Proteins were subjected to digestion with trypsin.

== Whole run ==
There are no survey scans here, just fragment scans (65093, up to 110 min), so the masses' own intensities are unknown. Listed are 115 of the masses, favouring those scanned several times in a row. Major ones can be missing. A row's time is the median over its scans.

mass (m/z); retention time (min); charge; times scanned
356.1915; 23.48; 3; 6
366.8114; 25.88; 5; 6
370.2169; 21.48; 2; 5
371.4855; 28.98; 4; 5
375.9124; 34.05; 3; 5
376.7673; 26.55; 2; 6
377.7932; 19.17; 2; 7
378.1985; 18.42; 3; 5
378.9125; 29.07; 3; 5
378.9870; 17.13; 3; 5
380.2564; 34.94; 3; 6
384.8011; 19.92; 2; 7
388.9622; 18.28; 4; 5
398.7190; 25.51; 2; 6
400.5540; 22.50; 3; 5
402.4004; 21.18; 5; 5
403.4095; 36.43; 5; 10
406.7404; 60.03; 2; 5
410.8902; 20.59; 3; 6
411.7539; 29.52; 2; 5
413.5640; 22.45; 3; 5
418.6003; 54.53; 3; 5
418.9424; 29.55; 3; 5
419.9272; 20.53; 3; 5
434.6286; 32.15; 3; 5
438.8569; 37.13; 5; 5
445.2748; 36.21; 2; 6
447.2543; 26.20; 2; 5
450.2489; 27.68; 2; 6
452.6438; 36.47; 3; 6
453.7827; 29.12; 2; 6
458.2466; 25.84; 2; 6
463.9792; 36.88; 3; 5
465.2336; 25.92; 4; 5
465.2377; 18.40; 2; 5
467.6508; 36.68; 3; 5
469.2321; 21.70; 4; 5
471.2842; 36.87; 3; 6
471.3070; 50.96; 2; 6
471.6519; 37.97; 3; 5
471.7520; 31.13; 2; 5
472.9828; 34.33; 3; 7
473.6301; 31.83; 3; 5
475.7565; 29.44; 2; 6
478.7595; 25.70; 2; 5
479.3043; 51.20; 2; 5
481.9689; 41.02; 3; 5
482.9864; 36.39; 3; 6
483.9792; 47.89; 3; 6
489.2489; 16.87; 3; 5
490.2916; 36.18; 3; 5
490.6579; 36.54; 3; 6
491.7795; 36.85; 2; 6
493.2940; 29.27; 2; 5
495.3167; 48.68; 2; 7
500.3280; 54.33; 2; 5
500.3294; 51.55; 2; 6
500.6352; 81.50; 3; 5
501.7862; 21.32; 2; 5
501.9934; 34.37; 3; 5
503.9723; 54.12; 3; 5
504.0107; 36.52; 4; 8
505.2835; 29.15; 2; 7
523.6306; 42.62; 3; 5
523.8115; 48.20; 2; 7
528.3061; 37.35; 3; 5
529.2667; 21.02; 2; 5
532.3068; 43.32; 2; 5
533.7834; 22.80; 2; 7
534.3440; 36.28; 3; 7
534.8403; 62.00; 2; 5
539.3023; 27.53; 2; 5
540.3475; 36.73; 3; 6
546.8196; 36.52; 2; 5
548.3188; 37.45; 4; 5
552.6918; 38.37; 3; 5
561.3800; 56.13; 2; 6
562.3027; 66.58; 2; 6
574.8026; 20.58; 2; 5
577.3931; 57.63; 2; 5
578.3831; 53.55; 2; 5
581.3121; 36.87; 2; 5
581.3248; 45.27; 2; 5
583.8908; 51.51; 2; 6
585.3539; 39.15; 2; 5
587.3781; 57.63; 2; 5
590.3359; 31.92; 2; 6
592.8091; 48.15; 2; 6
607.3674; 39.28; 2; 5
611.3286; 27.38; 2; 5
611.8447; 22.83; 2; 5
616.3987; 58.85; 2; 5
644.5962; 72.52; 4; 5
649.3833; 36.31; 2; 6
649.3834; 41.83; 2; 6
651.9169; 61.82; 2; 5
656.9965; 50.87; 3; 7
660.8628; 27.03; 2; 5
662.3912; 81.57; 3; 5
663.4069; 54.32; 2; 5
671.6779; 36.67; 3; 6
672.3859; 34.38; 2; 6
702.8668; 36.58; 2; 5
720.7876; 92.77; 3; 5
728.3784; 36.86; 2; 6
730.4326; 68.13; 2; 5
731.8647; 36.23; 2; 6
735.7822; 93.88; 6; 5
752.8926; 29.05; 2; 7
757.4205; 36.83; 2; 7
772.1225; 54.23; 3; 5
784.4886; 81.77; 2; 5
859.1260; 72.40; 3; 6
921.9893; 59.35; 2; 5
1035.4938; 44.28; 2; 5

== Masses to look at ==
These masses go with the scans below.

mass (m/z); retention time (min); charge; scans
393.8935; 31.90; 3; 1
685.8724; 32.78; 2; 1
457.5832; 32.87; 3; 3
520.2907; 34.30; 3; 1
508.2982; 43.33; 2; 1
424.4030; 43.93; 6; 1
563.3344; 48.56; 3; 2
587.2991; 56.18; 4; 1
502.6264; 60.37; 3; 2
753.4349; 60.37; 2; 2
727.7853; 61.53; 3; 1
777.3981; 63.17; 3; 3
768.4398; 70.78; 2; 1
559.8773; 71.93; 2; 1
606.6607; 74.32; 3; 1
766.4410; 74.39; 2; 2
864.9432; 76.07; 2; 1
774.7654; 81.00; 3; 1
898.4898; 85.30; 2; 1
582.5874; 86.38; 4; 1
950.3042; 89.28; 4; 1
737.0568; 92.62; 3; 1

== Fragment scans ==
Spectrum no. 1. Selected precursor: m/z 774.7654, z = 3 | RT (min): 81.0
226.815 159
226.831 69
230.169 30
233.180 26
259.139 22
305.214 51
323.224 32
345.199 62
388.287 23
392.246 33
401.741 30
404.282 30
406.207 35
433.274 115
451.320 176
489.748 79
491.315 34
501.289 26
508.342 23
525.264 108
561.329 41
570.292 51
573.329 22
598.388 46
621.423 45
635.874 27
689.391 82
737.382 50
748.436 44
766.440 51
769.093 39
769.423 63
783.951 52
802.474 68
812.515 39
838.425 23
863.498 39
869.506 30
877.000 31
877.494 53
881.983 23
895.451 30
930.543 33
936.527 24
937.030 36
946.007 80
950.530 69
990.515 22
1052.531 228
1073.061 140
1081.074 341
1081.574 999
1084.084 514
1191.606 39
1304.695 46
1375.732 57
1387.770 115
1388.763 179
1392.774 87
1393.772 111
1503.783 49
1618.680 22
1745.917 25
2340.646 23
Peak identities:
y4	570.292
y8	1052.531
y11	1392.774
b1	433.274
b2	561.329
b3	689.391
b4	802.474
b5	930.543
b8^2	635.874
b10^2	748.436
b11^2	783.951
b12^2	877.000
b13^2	950.530
y2-17	259.139
y3-17	406.207
y9-17	1191.606
y10-17	1304.695
y11-17	1375.732
y12-17	1503.783
parent-17^3	769.093
cleaved tag	305.214
parent-17^3+i	769.423
b12^2+i	877.494
y11+i	1393.772
Best candidate: (+304.21)-QQQIQALRPQAWFFTR (almost certain, 99%)

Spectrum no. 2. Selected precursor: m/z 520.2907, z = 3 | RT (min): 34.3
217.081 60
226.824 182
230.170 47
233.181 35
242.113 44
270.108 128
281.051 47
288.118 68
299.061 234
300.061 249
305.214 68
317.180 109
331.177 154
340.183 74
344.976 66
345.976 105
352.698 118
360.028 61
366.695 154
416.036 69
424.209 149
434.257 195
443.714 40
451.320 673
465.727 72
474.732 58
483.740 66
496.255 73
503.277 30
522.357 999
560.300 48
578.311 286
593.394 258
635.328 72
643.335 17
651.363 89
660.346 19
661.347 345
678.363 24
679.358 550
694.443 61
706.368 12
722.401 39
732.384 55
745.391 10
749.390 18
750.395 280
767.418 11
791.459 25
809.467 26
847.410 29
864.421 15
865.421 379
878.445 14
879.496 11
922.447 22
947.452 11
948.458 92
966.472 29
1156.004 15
Peak identities:
y1	451.320
y2	522.357
y3	593.394
y4	694.443
y5	809.467
b1	434.257
b3	578.311
b4	679.358
b5	750.395
b6	865.421
b7	966.472
y5-18	791.459
b2-18	503.277
b3-18	560.300
b4-18	661.347
b5-18	732.384
b6-18	847.410
b7-18	948.458
a4	651.363
a5	722.401
int DT	217.081
int TAD-18	270.108
int TAD	288.118
cleaved tag	305.214
Best candidate: (+304.21)-ESGTADTAAK(+304.21) (almost certain, 99%)

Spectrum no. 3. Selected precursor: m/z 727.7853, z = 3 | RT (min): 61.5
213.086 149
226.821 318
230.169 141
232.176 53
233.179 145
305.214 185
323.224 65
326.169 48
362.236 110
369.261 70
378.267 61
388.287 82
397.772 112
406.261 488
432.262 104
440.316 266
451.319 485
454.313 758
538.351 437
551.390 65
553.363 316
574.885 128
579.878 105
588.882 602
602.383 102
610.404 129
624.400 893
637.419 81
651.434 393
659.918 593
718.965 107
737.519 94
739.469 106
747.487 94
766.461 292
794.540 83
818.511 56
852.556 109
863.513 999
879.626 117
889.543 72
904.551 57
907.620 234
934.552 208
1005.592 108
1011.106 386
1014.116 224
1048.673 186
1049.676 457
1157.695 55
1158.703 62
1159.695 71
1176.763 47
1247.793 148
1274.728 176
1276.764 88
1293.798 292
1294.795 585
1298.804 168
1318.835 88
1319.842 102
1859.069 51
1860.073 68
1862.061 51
Peak identities:
y1	451.319
y2	538.351
y3	651.434
y4	766.461
y5	863.513
y5^2	432.262
y6	934.552
y7	1005.592
y10	1274.728
b1	737.519
b1^2	369.261
b2	794.540
b2^2	397.772
b3	907.620
b3^2	454.313
b5^2	553.363
b6	1176.763
b6^2	588.882
b7	1247.793
b7^2	624.400
b8	1318.835
b8^2	659.918
b6-18^2	579.878
a3	879.626
int PD	213.086
int PDL	326.169
cleaved tag	305.214
b8+i	1319.842
Best candidate: (+304.21)-K(+304.21)GLPTAAAPDLSK(+304.21) (almost certain, 99%)

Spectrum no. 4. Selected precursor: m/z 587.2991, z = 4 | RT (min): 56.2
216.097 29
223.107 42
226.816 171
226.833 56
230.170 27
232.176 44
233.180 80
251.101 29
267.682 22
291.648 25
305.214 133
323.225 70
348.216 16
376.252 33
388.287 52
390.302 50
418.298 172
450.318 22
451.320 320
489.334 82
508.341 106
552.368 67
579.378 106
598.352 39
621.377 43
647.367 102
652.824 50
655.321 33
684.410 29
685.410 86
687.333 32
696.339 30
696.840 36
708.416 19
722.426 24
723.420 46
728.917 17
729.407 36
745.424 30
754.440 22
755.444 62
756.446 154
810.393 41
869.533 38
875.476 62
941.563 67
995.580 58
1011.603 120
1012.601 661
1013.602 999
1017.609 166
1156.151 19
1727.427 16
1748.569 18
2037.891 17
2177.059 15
Peak identities:
y1	451.320
y2	598.352
b1	418.298
b3	647.367
b5	875.476
b8^2	652.824
b9^2	696.339
b11^2	810.393
b4-17	729.407
b9-18^2	687.333
a1	390.302
cleaved tag	305.214
b9^2+i	696.840
Best candidate: (+304.21)-LNDVEYHESIDEM(+15.99)K(+304.21) (almost certain, 99%)

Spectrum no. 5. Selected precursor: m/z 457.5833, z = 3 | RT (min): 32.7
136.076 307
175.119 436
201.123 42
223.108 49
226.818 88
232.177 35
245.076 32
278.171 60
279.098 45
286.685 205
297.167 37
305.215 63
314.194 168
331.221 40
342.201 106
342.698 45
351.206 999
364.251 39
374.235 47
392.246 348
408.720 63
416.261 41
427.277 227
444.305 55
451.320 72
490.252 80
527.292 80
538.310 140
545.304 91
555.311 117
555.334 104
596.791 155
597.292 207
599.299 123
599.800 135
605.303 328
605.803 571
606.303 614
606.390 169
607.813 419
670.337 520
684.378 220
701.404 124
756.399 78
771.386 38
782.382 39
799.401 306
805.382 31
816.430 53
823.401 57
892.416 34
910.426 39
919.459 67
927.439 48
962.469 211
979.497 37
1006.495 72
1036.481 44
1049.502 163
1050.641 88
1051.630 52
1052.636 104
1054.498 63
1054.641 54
Peak identities:
y1	175.119
y2	331.221
y3	444.305
y4^2	286.685
y5	701.404
y5^2	351.206
y6	816.430
y6^2	408.720
y7	979.497
y7^2	490.252
b1	392.246
b2	555.311
b3	670.337
b5	927.439
y2-17	314.194
y3-17	427.277
y4-17	555.334
y4-17^2	278.171
y5-17	684.378
y5-18^2	342.201
y6-17	799.401
y7-17	962.469
a1	364.251
int DE	245.076
int YD	279.098
int EQIR	527.292
Imm-Y	136.076
cleaved tag	305.215
Best candidate: (+304.21)-SYDEQIRR (almost certain, 99%)

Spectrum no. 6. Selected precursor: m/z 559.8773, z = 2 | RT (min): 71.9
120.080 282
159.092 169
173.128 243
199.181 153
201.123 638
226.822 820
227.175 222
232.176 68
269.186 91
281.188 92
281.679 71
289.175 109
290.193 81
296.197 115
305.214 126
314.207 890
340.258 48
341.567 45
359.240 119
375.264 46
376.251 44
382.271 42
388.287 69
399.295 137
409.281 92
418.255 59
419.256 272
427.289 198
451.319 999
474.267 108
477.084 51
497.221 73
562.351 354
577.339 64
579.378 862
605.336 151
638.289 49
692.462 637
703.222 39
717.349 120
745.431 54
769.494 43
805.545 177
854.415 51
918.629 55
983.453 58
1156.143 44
Peak identities:
y1	451.319
y2	579.378
y3	692.462
y4	805.545
y5	918.629
b2	201.123
b3	314.207
b4	427.289
y2-17	562.351
b3-18	296.197
b4-18	409.281
a2	173.128
a4	399.295
int LL-28	199.181
int LL	227.175
int LLL	340.258
cleaved tag	305.214
Best candidate: SLLLLQK(+304.21) (almost certain, 99%)

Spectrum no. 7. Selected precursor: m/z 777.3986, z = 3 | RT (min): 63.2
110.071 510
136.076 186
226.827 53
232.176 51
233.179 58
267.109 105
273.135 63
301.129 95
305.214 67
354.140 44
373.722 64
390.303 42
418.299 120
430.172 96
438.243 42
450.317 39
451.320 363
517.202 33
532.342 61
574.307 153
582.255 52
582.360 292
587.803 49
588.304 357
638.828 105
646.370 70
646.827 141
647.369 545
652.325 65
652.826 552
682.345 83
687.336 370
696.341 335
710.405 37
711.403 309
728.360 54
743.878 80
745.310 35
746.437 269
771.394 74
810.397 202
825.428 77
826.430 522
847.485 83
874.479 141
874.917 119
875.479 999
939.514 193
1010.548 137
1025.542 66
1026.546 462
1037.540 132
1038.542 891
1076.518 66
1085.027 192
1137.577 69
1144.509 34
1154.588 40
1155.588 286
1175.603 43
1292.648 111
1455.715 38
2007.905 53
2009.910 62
Against scan 4, the neutral mass is about 15.99 Da lighter. Shared peaks include scan 4's b1, b3, b5, b8^2, b9^2, b11^2 and y1. Shifted by that mass: that scan's y2 to 582.360.
Peak identities:
y1	451.320
y2	582.360
y3	711.403
y4	826.430
y5	939.514
y6	1026.546
y7	1155.588
y8	1292.648
y8^2	646.827
y9	1455.715
y9^2	728.360
b1	418.299
b2	532.342
b3	647.369
b4	746.437
b5	875.479
b6	1038.542
b7	1175.603
b7^2	588.304
b8^2	652.826
b9^2	696.341
b11^2	810.397
b12^2	874.917
y7-18	1137.577
b9-18^2	687.336
b10-18^2	743.878
a1	390.303
a5	847.485
a6	1010.548
parent-18^3	771.394
int HE	267.109
int YH-28	273.135
int YH	301.129
int HES	354.140
int EYH	430.172
int YHES	517.202
Imm-H	110.071
Imm-Y	136.076
cleaved tag	305.214
Best candidate: (+304.21)-LNDVEYHESIDEMK(+304.21) (almost certain, 99%)

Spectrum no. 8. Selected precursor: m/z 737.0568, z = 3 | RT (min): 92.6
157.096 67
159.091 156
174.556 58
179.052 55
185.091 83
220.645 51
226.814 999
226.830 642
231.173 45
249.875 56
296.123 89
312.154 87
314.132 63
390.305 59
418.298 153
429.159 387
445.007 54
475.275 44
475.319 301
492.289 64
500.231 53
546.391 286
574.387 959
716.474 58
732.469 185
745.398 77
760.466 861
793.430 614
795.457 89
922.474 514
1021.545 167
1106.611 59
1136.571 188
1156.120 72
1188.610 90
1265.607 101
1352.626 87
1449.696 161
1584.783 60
Peak identities:
y4	492.289
y7	793.430
y8	922.474
y9	1021.545
y10	1136.571
y11	1265.607
y13	1449.696
b1	418.298
b2	475.319
b3	574.387
b4	760.466
b8	1188.610
a1	390.305
a3	546.391
a4	732.469
int GV	157.096
int PS	185.091
int PSE-18	296.123
int PSE	314.132
int PSED	429.159
Imm-W	159.091
Best candidate: (+304.21)-LGVWPSEDVEGPFGFLR (almost certain, 99%)

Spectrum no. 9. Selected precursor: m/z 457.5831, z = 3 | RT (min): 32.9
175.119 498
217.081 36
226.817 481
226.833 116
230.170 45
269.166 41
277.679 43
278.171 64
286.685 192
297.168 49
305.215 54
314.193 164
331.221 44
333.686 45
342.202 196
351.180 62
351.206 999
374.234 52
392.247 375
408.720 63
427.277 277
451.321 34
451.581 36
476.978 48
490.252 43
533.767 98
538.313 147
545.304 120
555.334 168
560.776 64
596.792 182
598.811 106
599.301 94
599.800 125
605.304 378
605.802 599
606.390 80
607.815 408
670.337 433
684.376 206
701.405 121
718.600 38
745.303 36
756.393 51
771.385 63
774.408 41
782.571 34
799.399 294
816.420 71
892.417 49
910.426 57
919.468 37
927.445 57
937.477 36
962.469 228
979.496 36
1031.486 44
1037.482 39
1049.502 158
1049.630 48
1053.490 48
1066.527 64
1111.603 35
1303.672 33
Same precursor as scan 5 and at about the same time. Recurring here: that scan's y1, y2, y4^2, y5, y5^2, y6^2, y7 and y7^2.
Peak identities:
y1	175.119
y2	331.221
y4^2	286.685
y5	701.405
y5^2	351.206
y6^2	408.720
y7	979.496
y7^2	490.252
b1	392.247
b3	670.337
b5	927.445
b7^2	598.811
y2-17	314.193
y3-17	427.277
y4-17	555.334
y4-17^2	278.171
y5-17	684.376
y5-18^2	342.202
y6-17	799.399
y7-17	962.469
parent-18^3	451.581
cleaved tag	305.215
Best candidate: (+304.21)-SYDEQIRR (almost certain, 99%)

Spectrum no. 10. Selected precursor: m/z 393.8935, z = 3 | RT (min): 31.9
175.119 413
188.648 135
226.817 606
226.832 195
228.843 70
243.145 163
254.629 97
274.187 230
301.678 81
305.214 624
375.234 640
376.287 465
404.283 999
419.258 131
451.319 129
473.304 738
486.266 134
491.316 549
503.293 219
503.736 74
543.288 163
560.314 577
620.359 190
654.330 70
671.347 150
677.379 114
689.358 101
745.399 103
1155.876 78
Peak identities:
y1	175.119
y2	274.187
y3	375.234
y4	503.293
y5	560.314
y6	689.358
b1	404.283
b2	491.316
b3	620.359
b4	677.379
y4-17	486.266
y4-18^2	243.145
y5-17	543.288
y6-18	671.347
b2-18	473.304
a1	376.287
cleaved tag	305.214
Best candidate: (+304.21)-VSEGQTVR (almost certain, 99%)

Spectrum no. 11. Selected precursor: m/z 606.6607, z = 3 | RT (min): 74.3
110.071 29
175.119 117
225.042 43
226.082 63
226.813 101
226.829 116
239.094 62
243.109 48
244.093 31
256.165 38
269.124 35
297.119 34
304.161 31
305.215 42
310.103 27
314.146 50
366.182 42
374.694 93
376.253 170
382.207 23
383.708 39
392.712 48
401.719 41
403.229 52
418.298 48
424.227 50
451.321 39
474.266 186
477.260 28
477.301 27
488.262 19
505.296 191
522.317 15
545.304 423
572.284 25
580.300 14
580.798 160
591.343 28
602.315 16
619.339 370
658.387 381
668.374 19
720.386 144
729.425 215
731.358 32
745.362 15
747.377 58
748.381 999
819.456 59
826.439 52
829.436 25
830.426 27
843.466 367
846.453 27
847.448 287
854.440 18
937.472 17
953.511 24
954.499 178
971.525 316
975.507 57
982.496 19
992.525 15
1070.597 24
Peak identities:
y1	175.119
y2	304.161
y3	403.229
y4	474.266
y5	545.304
y6	658.387
y7	729.425
y8	843.466
y9	971.525
y10	1070.597
b1	376.253
b2	505.296
b3	619.339
b4	748.381
b5	847.448
b6	975.507
y8-17	826.439
y9-18	953.511
y9-17	954.499
y9-18^2	477.260
b3-17	602.315
b4-17	731.358
b5-18	829.436
b5-17	830.426
a2	477.301
a3	591.343
a4	720.386
a5	819.456
int EN-18	226.082
int QN	243.109
int EN	244.093
int ALA	256.165
int QNA	314.146
cleaved tag	305.215
Best candidate: (+304.21)-AENEVQNALAAVER (almost certain, 99%)

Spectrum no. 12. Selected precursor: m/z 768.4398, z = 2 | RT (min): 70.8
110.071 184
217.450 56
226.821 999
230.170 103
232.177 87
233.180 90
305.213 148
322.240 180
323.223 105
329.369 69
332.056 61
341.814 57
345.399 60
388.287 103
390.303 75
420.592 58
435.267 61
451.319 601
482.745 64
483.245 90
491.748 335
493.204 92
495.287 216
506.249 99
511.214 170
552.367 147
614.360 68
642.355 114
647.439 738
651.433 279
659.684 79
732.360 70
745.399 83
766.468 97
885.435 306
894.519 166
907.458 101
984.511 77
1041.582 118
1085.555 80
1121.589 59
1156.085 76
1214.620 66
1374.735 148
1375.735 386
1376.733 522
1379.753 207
Peak identities:
y1	451.319
y2	552.367
y3	651.433
y4	766.468
y6	894.519
y7	1041.582
b1	495.287
b2	642.355
b5	885.435
b6	984.511
b7	1085.555
a2	614.360
cleaved tag	305.213
Best candidate: (+304.21)-W(+3.99)FGADVTK(+304.21) (highly likely, 90%)

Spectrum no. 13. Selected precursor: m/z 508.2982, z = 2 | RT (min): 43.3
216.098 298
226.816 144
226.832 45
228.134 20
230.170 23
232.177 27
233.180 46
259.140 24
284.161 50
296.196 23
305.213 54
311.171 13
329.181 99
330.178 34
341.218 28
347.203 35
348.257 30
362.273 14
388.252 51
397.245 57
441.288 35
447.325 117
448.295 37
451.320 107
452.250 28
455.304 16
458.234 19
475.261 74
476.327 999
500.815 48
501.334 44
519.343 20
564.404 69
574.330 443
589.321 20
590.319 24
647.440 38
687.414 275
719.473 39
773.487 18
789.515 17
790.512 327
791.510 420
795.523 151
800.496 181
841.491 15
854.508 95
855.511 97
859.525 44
Peak identities:
y3	347.203
y4	475.261
y5	574.330
y6	687.414
y7	800.496
b2	216.098
b3	329.181
y2-17	259.140
y3-17	330.178
y4-17	458.234
b3-18	311.171
int NLI	341.218
Best candidate: TNLIVQATR (almost certain, 99%)

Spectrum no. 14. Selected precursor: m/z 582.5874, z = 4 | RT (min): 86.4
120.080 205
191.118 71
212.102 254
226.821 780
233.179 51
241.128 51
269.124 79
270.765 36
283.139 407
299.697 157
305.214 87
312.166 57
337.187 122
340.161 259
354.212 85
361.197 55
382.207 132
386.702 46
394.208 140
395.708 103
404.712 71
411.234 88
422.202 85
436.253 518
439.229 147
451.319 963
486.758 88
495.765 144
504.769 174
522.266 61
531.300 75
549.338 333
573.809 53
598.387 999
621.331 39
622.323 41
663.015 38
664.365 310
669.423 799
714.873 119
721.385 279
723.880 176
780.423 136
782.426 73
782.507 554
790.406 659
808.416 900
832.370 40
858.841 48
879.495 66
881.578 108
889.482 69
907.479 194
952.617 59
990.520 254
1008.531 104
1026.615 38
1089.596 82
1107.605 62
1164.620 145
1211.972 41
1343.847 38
Peak identities:
y1	451.319
y2	598.387
y2^2	299.697
y3	669.423
y4	782.507
y5	881.578
y6	952.617
b1	436.253
b2	549.338
b3	664.365
b4	721.385
b5	808.416
b6	907.479
b7	1008.531
b8	1107.605
b9	1164.620
b5-18	790.406
b6-18	889.482
b7-18	990.520
b8-18	1089.596
a5	780.423
a6	879.495
int PN	212.102
int GPN	269.124
int PNA	283.139
int GPNA	340.161
int PNAV	382.207
Imm-F	120.080
cleaved tag	305.214
Best candidate: (+304.21)-MIDGSVTVGPNAVLAFK(+304.21) (almost certain, 99%)

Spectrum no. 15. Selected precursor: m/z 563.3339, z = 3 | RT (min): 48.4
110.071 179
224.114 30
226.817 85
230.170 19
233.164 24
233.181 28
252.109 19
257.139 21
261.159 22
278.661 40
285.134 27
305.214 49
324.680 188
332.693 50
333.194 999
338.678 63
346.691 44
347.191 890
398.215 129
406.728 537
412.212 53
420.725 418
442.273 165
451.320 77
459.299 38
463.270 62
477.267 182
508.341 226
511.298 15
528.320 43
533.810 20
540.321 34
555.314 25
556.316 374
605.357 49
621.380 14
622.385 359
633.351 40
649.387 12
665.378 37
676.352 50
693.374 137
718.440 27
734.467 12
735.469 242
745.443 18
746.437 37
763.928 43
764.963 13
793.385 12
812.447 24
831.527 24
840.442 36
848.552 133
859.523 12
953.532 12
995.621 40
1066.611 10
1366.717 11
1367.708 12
Peak identities:
y1	451.320
y2	508.341
y3	622.385
y4	735.469
y5	848.552
y6	995.621
b1	442.273
b2	556.316
b2^2	278.661
b3	693.374
b3^2	347.191
b4	840.442
b4^2	420.725
b5	953.532
b5^2	477.267
b6	1066.611
b6^2	533.810
y3-17	605.357
y4-17	718.440
y5-17	831.527
b3-17	676.352
b3-17^2	338.678
b4-17^2	412.212
a2	528.320
a3	665.378
a4	812.447
int NH-28	224.114
int FL-28	233.164
int NH	252.109
int HF-28	257.139
int FL	261.159
int HF	285.134
Imm-H	110.071
cleaved tag	305.214
Best candidate: (+304.21)-HNHFLLNGK(+304.21) (almost certain, 99%)

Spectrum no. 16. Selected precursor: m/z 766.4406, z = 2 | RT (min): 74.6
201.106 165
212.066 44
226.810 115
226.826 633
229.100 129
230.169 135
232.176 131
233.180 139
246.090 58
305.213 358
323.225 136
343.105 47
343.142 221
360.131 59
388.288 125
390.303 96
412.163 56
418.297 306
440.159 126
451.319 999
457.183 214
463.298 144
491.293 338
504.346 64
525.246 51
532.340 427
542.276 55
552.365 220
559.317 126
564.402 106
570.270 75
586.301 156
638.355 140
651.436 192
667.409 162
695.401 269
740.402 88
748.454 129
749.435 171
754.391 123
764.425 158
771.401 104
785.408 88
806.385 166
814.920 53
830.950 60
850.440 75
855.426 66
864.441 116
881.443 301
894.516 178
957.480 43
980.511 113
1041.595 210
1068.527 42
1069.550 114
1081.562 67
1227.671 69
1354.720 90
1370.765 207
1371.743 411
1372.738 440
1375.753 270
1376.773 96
Against scan 12, this peptide measures about 4.00 Da lighter. The peaks in common include that scan's y1, y2, y3, y6 and y7. Moved by the same mass: scan 12's b1 to 491.293, b2 to 638.355, b5 to 881.443, b6 to 980.511, b7 to 1081.562.
Peak identities:
y1	451.319
y2	552.365
y3	651.436
y6	894.516
y7	1041.595
b1	491.293
b2	638.355
b5	881.443
b6	980.511
b7	1081.562
y4-18	748.454
y4-17	749.435
a1	463.298
cleaved tag	305.213
Best candidate: (+304.21)-WFGADVTK(+304.21) (almost certain, 98%)

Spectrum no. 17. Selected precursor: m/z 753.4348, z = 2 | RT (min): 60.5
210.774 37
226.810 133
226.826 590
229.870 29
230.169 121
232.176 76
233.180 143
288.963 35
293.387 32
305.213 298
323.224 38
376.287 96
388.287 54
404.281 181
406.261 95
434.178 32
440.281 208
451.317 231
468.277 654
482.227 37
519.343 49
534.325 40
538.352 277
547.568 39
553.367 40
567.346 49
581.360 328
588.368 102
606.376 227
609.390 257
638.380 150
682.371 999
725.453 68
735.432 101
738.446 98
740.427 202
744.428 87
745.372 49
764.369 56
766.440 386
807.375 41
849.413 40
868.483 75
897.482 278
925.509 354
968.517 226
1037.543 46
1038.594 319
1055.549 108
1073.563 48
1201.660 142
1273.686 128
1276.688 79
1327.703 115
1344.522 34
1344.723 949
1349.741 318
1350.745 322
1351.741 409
Peak identities:
y1	451.317
y2	538.352
y3	609.390
y4	740.427
y5	868.483
y6	925.509
y7	1038.594
b1	468.277
b2	581.360
b3	638.380
b4	766.440
b5	897.482
b6	968.517
b7	1055.549
b7-18	1037.543
a1	440.281
a2	553.367
a4	738.446
parent-18^2	744.428
cleaved tag	305.213
Best candidate: (+304.21)-YLGQMASK(+304.21) (almost certain, 99%)

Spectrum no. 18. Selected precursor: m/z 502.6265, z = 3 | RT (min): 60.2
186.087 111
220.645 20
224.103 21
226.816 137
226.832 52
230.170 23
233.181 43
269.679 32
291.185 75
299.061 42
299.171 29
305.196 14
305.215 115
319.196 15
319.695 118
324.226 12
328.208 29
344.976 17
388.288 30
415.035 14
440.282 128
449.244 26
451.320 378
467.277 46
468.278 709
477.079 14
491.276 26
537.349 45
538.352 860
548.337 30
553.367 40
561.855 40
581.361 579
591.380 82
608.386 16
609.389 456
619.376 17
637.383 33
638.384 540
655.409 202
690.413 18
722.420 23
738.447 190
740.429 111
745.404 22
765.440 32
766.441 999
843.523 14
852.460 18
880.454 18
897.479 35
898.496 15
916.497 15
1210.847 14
Same neutral mass as scan 17, in a different charge state and at about the same time. Recurring here: that scan's b2, b3, b4, b5, y1, y2, y3 and y4.
Peak identities:
y1	451.320
y2	538.352
y2^2	269.679
y3	609.389
y3^2	305.196
y4	740.429
b1	468.278
b2	581.361
b3	638.384
b4	766.441
b5	897.479
y3-18	591.380
y4-18	722.420
b5-17	880.454
a1	440.282
a2	553.367
a4	738.447
int GQ	186.087
int LGQ	299.171
cleaved tag	305.215
Best candidate: (+304.21)-YLGQMASK(+304.21) (almost certain, 99%)

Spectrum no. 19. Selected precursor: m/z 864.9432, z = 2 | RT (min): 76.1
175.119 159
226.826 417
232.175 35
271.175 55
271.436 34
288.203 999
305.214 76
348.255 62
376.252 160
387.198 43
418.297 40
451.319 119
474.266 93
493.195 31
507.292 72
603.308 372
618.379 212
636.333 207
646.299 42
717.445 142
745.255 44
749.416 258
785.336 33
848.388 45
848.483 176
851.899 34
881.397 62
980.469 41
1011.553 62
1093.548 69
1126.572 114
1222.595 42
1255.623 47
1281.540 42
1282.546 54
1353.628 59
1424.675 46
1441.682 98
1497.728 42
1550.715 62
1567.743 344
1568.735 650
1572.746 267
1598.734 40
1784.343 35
Peak identities:
y1	175.119
y2	288.203
y4	474.266
y5	603.308
y7	881.397
y8	980.469
y9	1093.548
y10	1222.595
y11	1353.628
b1	376.252
b2	507.292
b3	636.333
b4	749.416
b5	848.483
b6	1011.553
b7	1126.572
b8	1255.623
b10	1441.682
y2-17	271.175
a1	348.255
cleaved tag	305.214
Best candidate: (+304.21)-AMEIVYDEADLR (almost certain, 99%)

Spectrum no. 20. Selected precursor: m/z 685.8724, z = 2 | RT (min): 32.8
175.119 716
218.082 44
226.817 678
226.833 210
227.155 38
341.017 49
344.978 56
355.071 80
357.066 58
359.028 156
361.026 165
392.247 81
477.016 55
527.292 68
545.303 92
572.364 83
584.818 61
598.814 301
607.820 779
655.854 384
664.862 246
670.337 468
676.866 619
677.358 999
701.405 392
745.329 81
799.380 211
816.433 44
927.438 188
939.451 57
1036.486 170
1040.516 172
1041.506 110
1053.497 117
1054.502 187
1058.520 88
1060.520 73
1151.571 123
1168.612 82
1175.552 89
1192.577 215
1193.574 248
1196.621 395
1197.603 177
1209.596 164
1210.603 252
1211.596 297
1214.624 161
The same neutral mass as scan 5, in a different charge state and at about the same time. Shared peaks include that scan's b1, b3, b5, y1, y5 and y6.
Peak identities:
y1	175.119
y4	572.364
y5	701.405
y6	816.433
b1	392.247
b3	670.337
b4	799.380
b5	927.438
b6	1040.516
b7	1196.621
b7^2	598.814
parent-18^2	676.866
parent-17^2	677.358
int EQIR	527.292
Best candidate: (+304.21)-SYDEQIRR (almost certain, 99%)

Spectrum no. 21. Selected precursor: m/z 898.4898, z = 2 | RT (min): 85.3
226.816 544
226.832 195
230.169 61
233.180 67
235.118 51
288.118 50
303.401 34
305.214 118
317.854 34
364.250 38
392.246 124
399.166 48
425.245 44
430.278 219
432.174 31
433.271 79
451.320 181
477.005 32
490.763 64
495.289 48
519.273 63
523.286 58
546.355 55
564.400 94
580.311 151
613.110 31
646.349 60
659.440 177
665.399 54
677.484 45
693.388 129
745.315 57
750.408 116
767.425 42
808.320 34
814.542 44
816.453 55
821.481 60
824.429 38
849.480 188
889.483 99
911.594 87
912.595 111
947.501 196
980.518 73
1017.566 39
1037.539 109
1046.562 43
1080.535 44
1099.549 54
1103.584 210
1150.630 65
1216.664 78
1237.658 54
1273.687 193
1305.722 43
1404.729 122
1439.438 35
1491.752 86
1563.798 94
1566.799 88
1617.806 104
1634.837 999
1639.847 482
Peak identities:
y4	430.278
y6	646.349
y8	816.453
y9	947.501
y10	1046.562
y11	1103.584
y12	1216.664
y13	1273.687
y14	1404.729
b1	392.246
b2	523.286
b3	580.311
b4	693.388
b5	750.408
b6	849.480
b7	980.518
b8	1037.539
b9	1150.630
b10	1237.658
a1	364.250
a2	495.289
a4	665.399
a6	821.481
parent-18^2	889.483
int SEA	288.118
cleaved tag	305.214
Best candidate: (+304.21)-SMGLGVMGISEALAR (almost certain, 99%)
Probable second peptide in the scan: (+304.21)-QILPDWLTIEEHPHLLK(+304.21), 3+, precursor 897.52. Ions: y1 451.320, b2 546.355, y2 564.400, b3 659.440, y3 677.484, y4 814.542, y5 911.594

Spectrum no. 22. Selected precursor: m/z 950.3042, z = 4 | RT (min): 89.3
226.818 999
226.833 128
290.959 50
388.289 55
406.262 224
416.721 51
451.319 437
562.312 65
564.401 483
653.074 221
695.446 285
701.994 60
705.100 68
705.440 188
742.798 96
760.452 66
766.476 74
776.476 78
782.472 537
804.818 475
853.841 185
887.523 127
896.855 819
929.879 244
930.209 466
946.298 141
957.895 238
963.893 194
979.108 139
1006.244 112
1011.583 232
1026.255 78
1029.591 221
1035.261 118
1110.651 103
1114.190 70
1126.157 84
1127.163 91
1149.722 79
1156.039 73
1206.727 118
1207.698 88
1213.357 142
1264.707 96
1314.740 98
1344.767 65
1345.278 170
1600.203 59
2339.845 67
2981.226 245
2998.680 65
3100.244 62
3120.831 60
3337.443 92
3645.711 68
Peak identities:
y1	451.319
y2	564.401
y3	695.446
y4	782.472
y6	1011.583
y7	1110.651
b1	406.262
b5	760.452
b11^2	705.440
b13^2	979.108
b13^3	653.074
b15^3	705.100
b16^3	742.798
b17^3	766.476
b18^2	1206.727
b18^3	804.818
b19^3	853.841
b20^3	896.855
b21^3	929.879
b23^3	1006.244
b24^3	1035.261
b21^3+i	930.209
Best candidate: (+304.21)-TPGSIVAIRPIK(+304.21)DGVIADFEVTQSMLK(+304.21) (almost certain, 99%)

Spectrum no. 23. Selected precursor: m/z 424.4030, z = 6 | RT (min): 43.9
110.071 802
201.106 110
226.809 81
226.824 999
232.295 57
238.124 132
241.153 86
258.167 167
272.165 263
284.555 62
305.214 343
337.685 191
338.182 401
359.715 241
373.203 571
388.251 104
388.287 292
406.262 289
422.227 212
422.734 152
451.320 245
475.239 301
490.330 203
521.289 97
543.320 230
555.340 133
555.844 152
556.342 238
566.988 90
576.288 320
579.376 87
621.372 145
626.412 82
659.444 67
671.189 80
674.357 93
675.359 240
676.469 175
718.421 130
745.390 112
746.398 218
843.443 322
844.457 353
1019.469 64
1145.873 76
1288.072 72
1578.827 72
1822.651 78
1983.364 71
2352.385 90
Peak identities:
y2	338.182
y3	475.239
y3^2	238.124
y4	576.288
y5	675.359
y6	746.398
y7	843.443
y7^2	422.227
b1	406.262
b2	543.320
b2^2	272.165
b3	674.357
b3^2	337.685
b4	745.390
b4^2	373.203
b5	844.457
b5^2	422.734
b10^3	566.988
int GK(+304.21)	490.330
int MGK(+304.21)	621.372
int PMGK(+304.21)	718.421
Imm-H	110.071
cleaved tag	305.214
Best candidate: (+304.21)-THMAVHPMGK(+304.21)PAVTHYR (almost certain, 99%)

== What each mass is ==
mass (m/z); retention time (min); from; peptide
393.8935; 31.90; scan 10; (+304.21)-VSEGQTVR
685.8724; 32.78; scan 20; (+304.21)-SYDEQIRR
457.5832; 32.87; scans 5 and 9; (+304.21)-SYDEQIRR
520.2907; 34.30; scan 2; (+304.21)-ESGTADTAAK(+304.21)
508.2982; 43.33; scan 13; TNLIVQATR
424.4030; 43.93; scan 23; (+304.21)-THMAVHPMGK(+304.21)PAVTHYR
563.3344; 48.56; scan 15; (+304.21)-HNHFLLNGK(+304.21)
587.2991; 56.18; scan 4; (+304.21)-LNDVEYHESIDEM(+15.99)K(+304.21)
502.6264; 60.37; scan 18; (+304.21)-YLGQMASK(+304.21)
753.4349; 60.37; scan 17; (+304.21)-YLGQMASK(+304.21)
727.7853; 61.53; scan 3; (+304.21)-K(+304.21)GLPTAAAPDLSK(+304.21)
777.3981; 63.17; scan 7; (+304.21)-LNDVEYHESIDEMK(+304.21)
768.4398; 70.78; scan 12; (+304.21)-W(+3.99)FGADVTK(+304.21)
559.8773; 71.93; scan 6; SLLLLQK(+304.21)
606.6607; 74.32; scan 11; (+304.21)-AENEVQNALAAVER
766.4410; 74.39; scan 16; (+304.21)-WFGADVTK(+304.21)
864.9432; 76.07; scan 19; (+304.21)-AMEIVYDEADLR
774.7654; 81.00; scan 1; (+304.21)-QQQIQALRPQAWFFTR
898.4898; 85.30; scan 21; (+304.21)-SMGLGVMGISEALAR
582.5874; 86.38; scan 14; (+304.21)-MIDGSVTVGPNAVLAFK(+304.21)
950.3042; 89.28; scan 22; (+304.21)-TPGSIVAIRPIK(+304.21)DGVIADFEVTQSMLK(+304.21)
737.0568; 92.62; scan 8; (+304.21)-LGVWPSEDVEGPFGFLR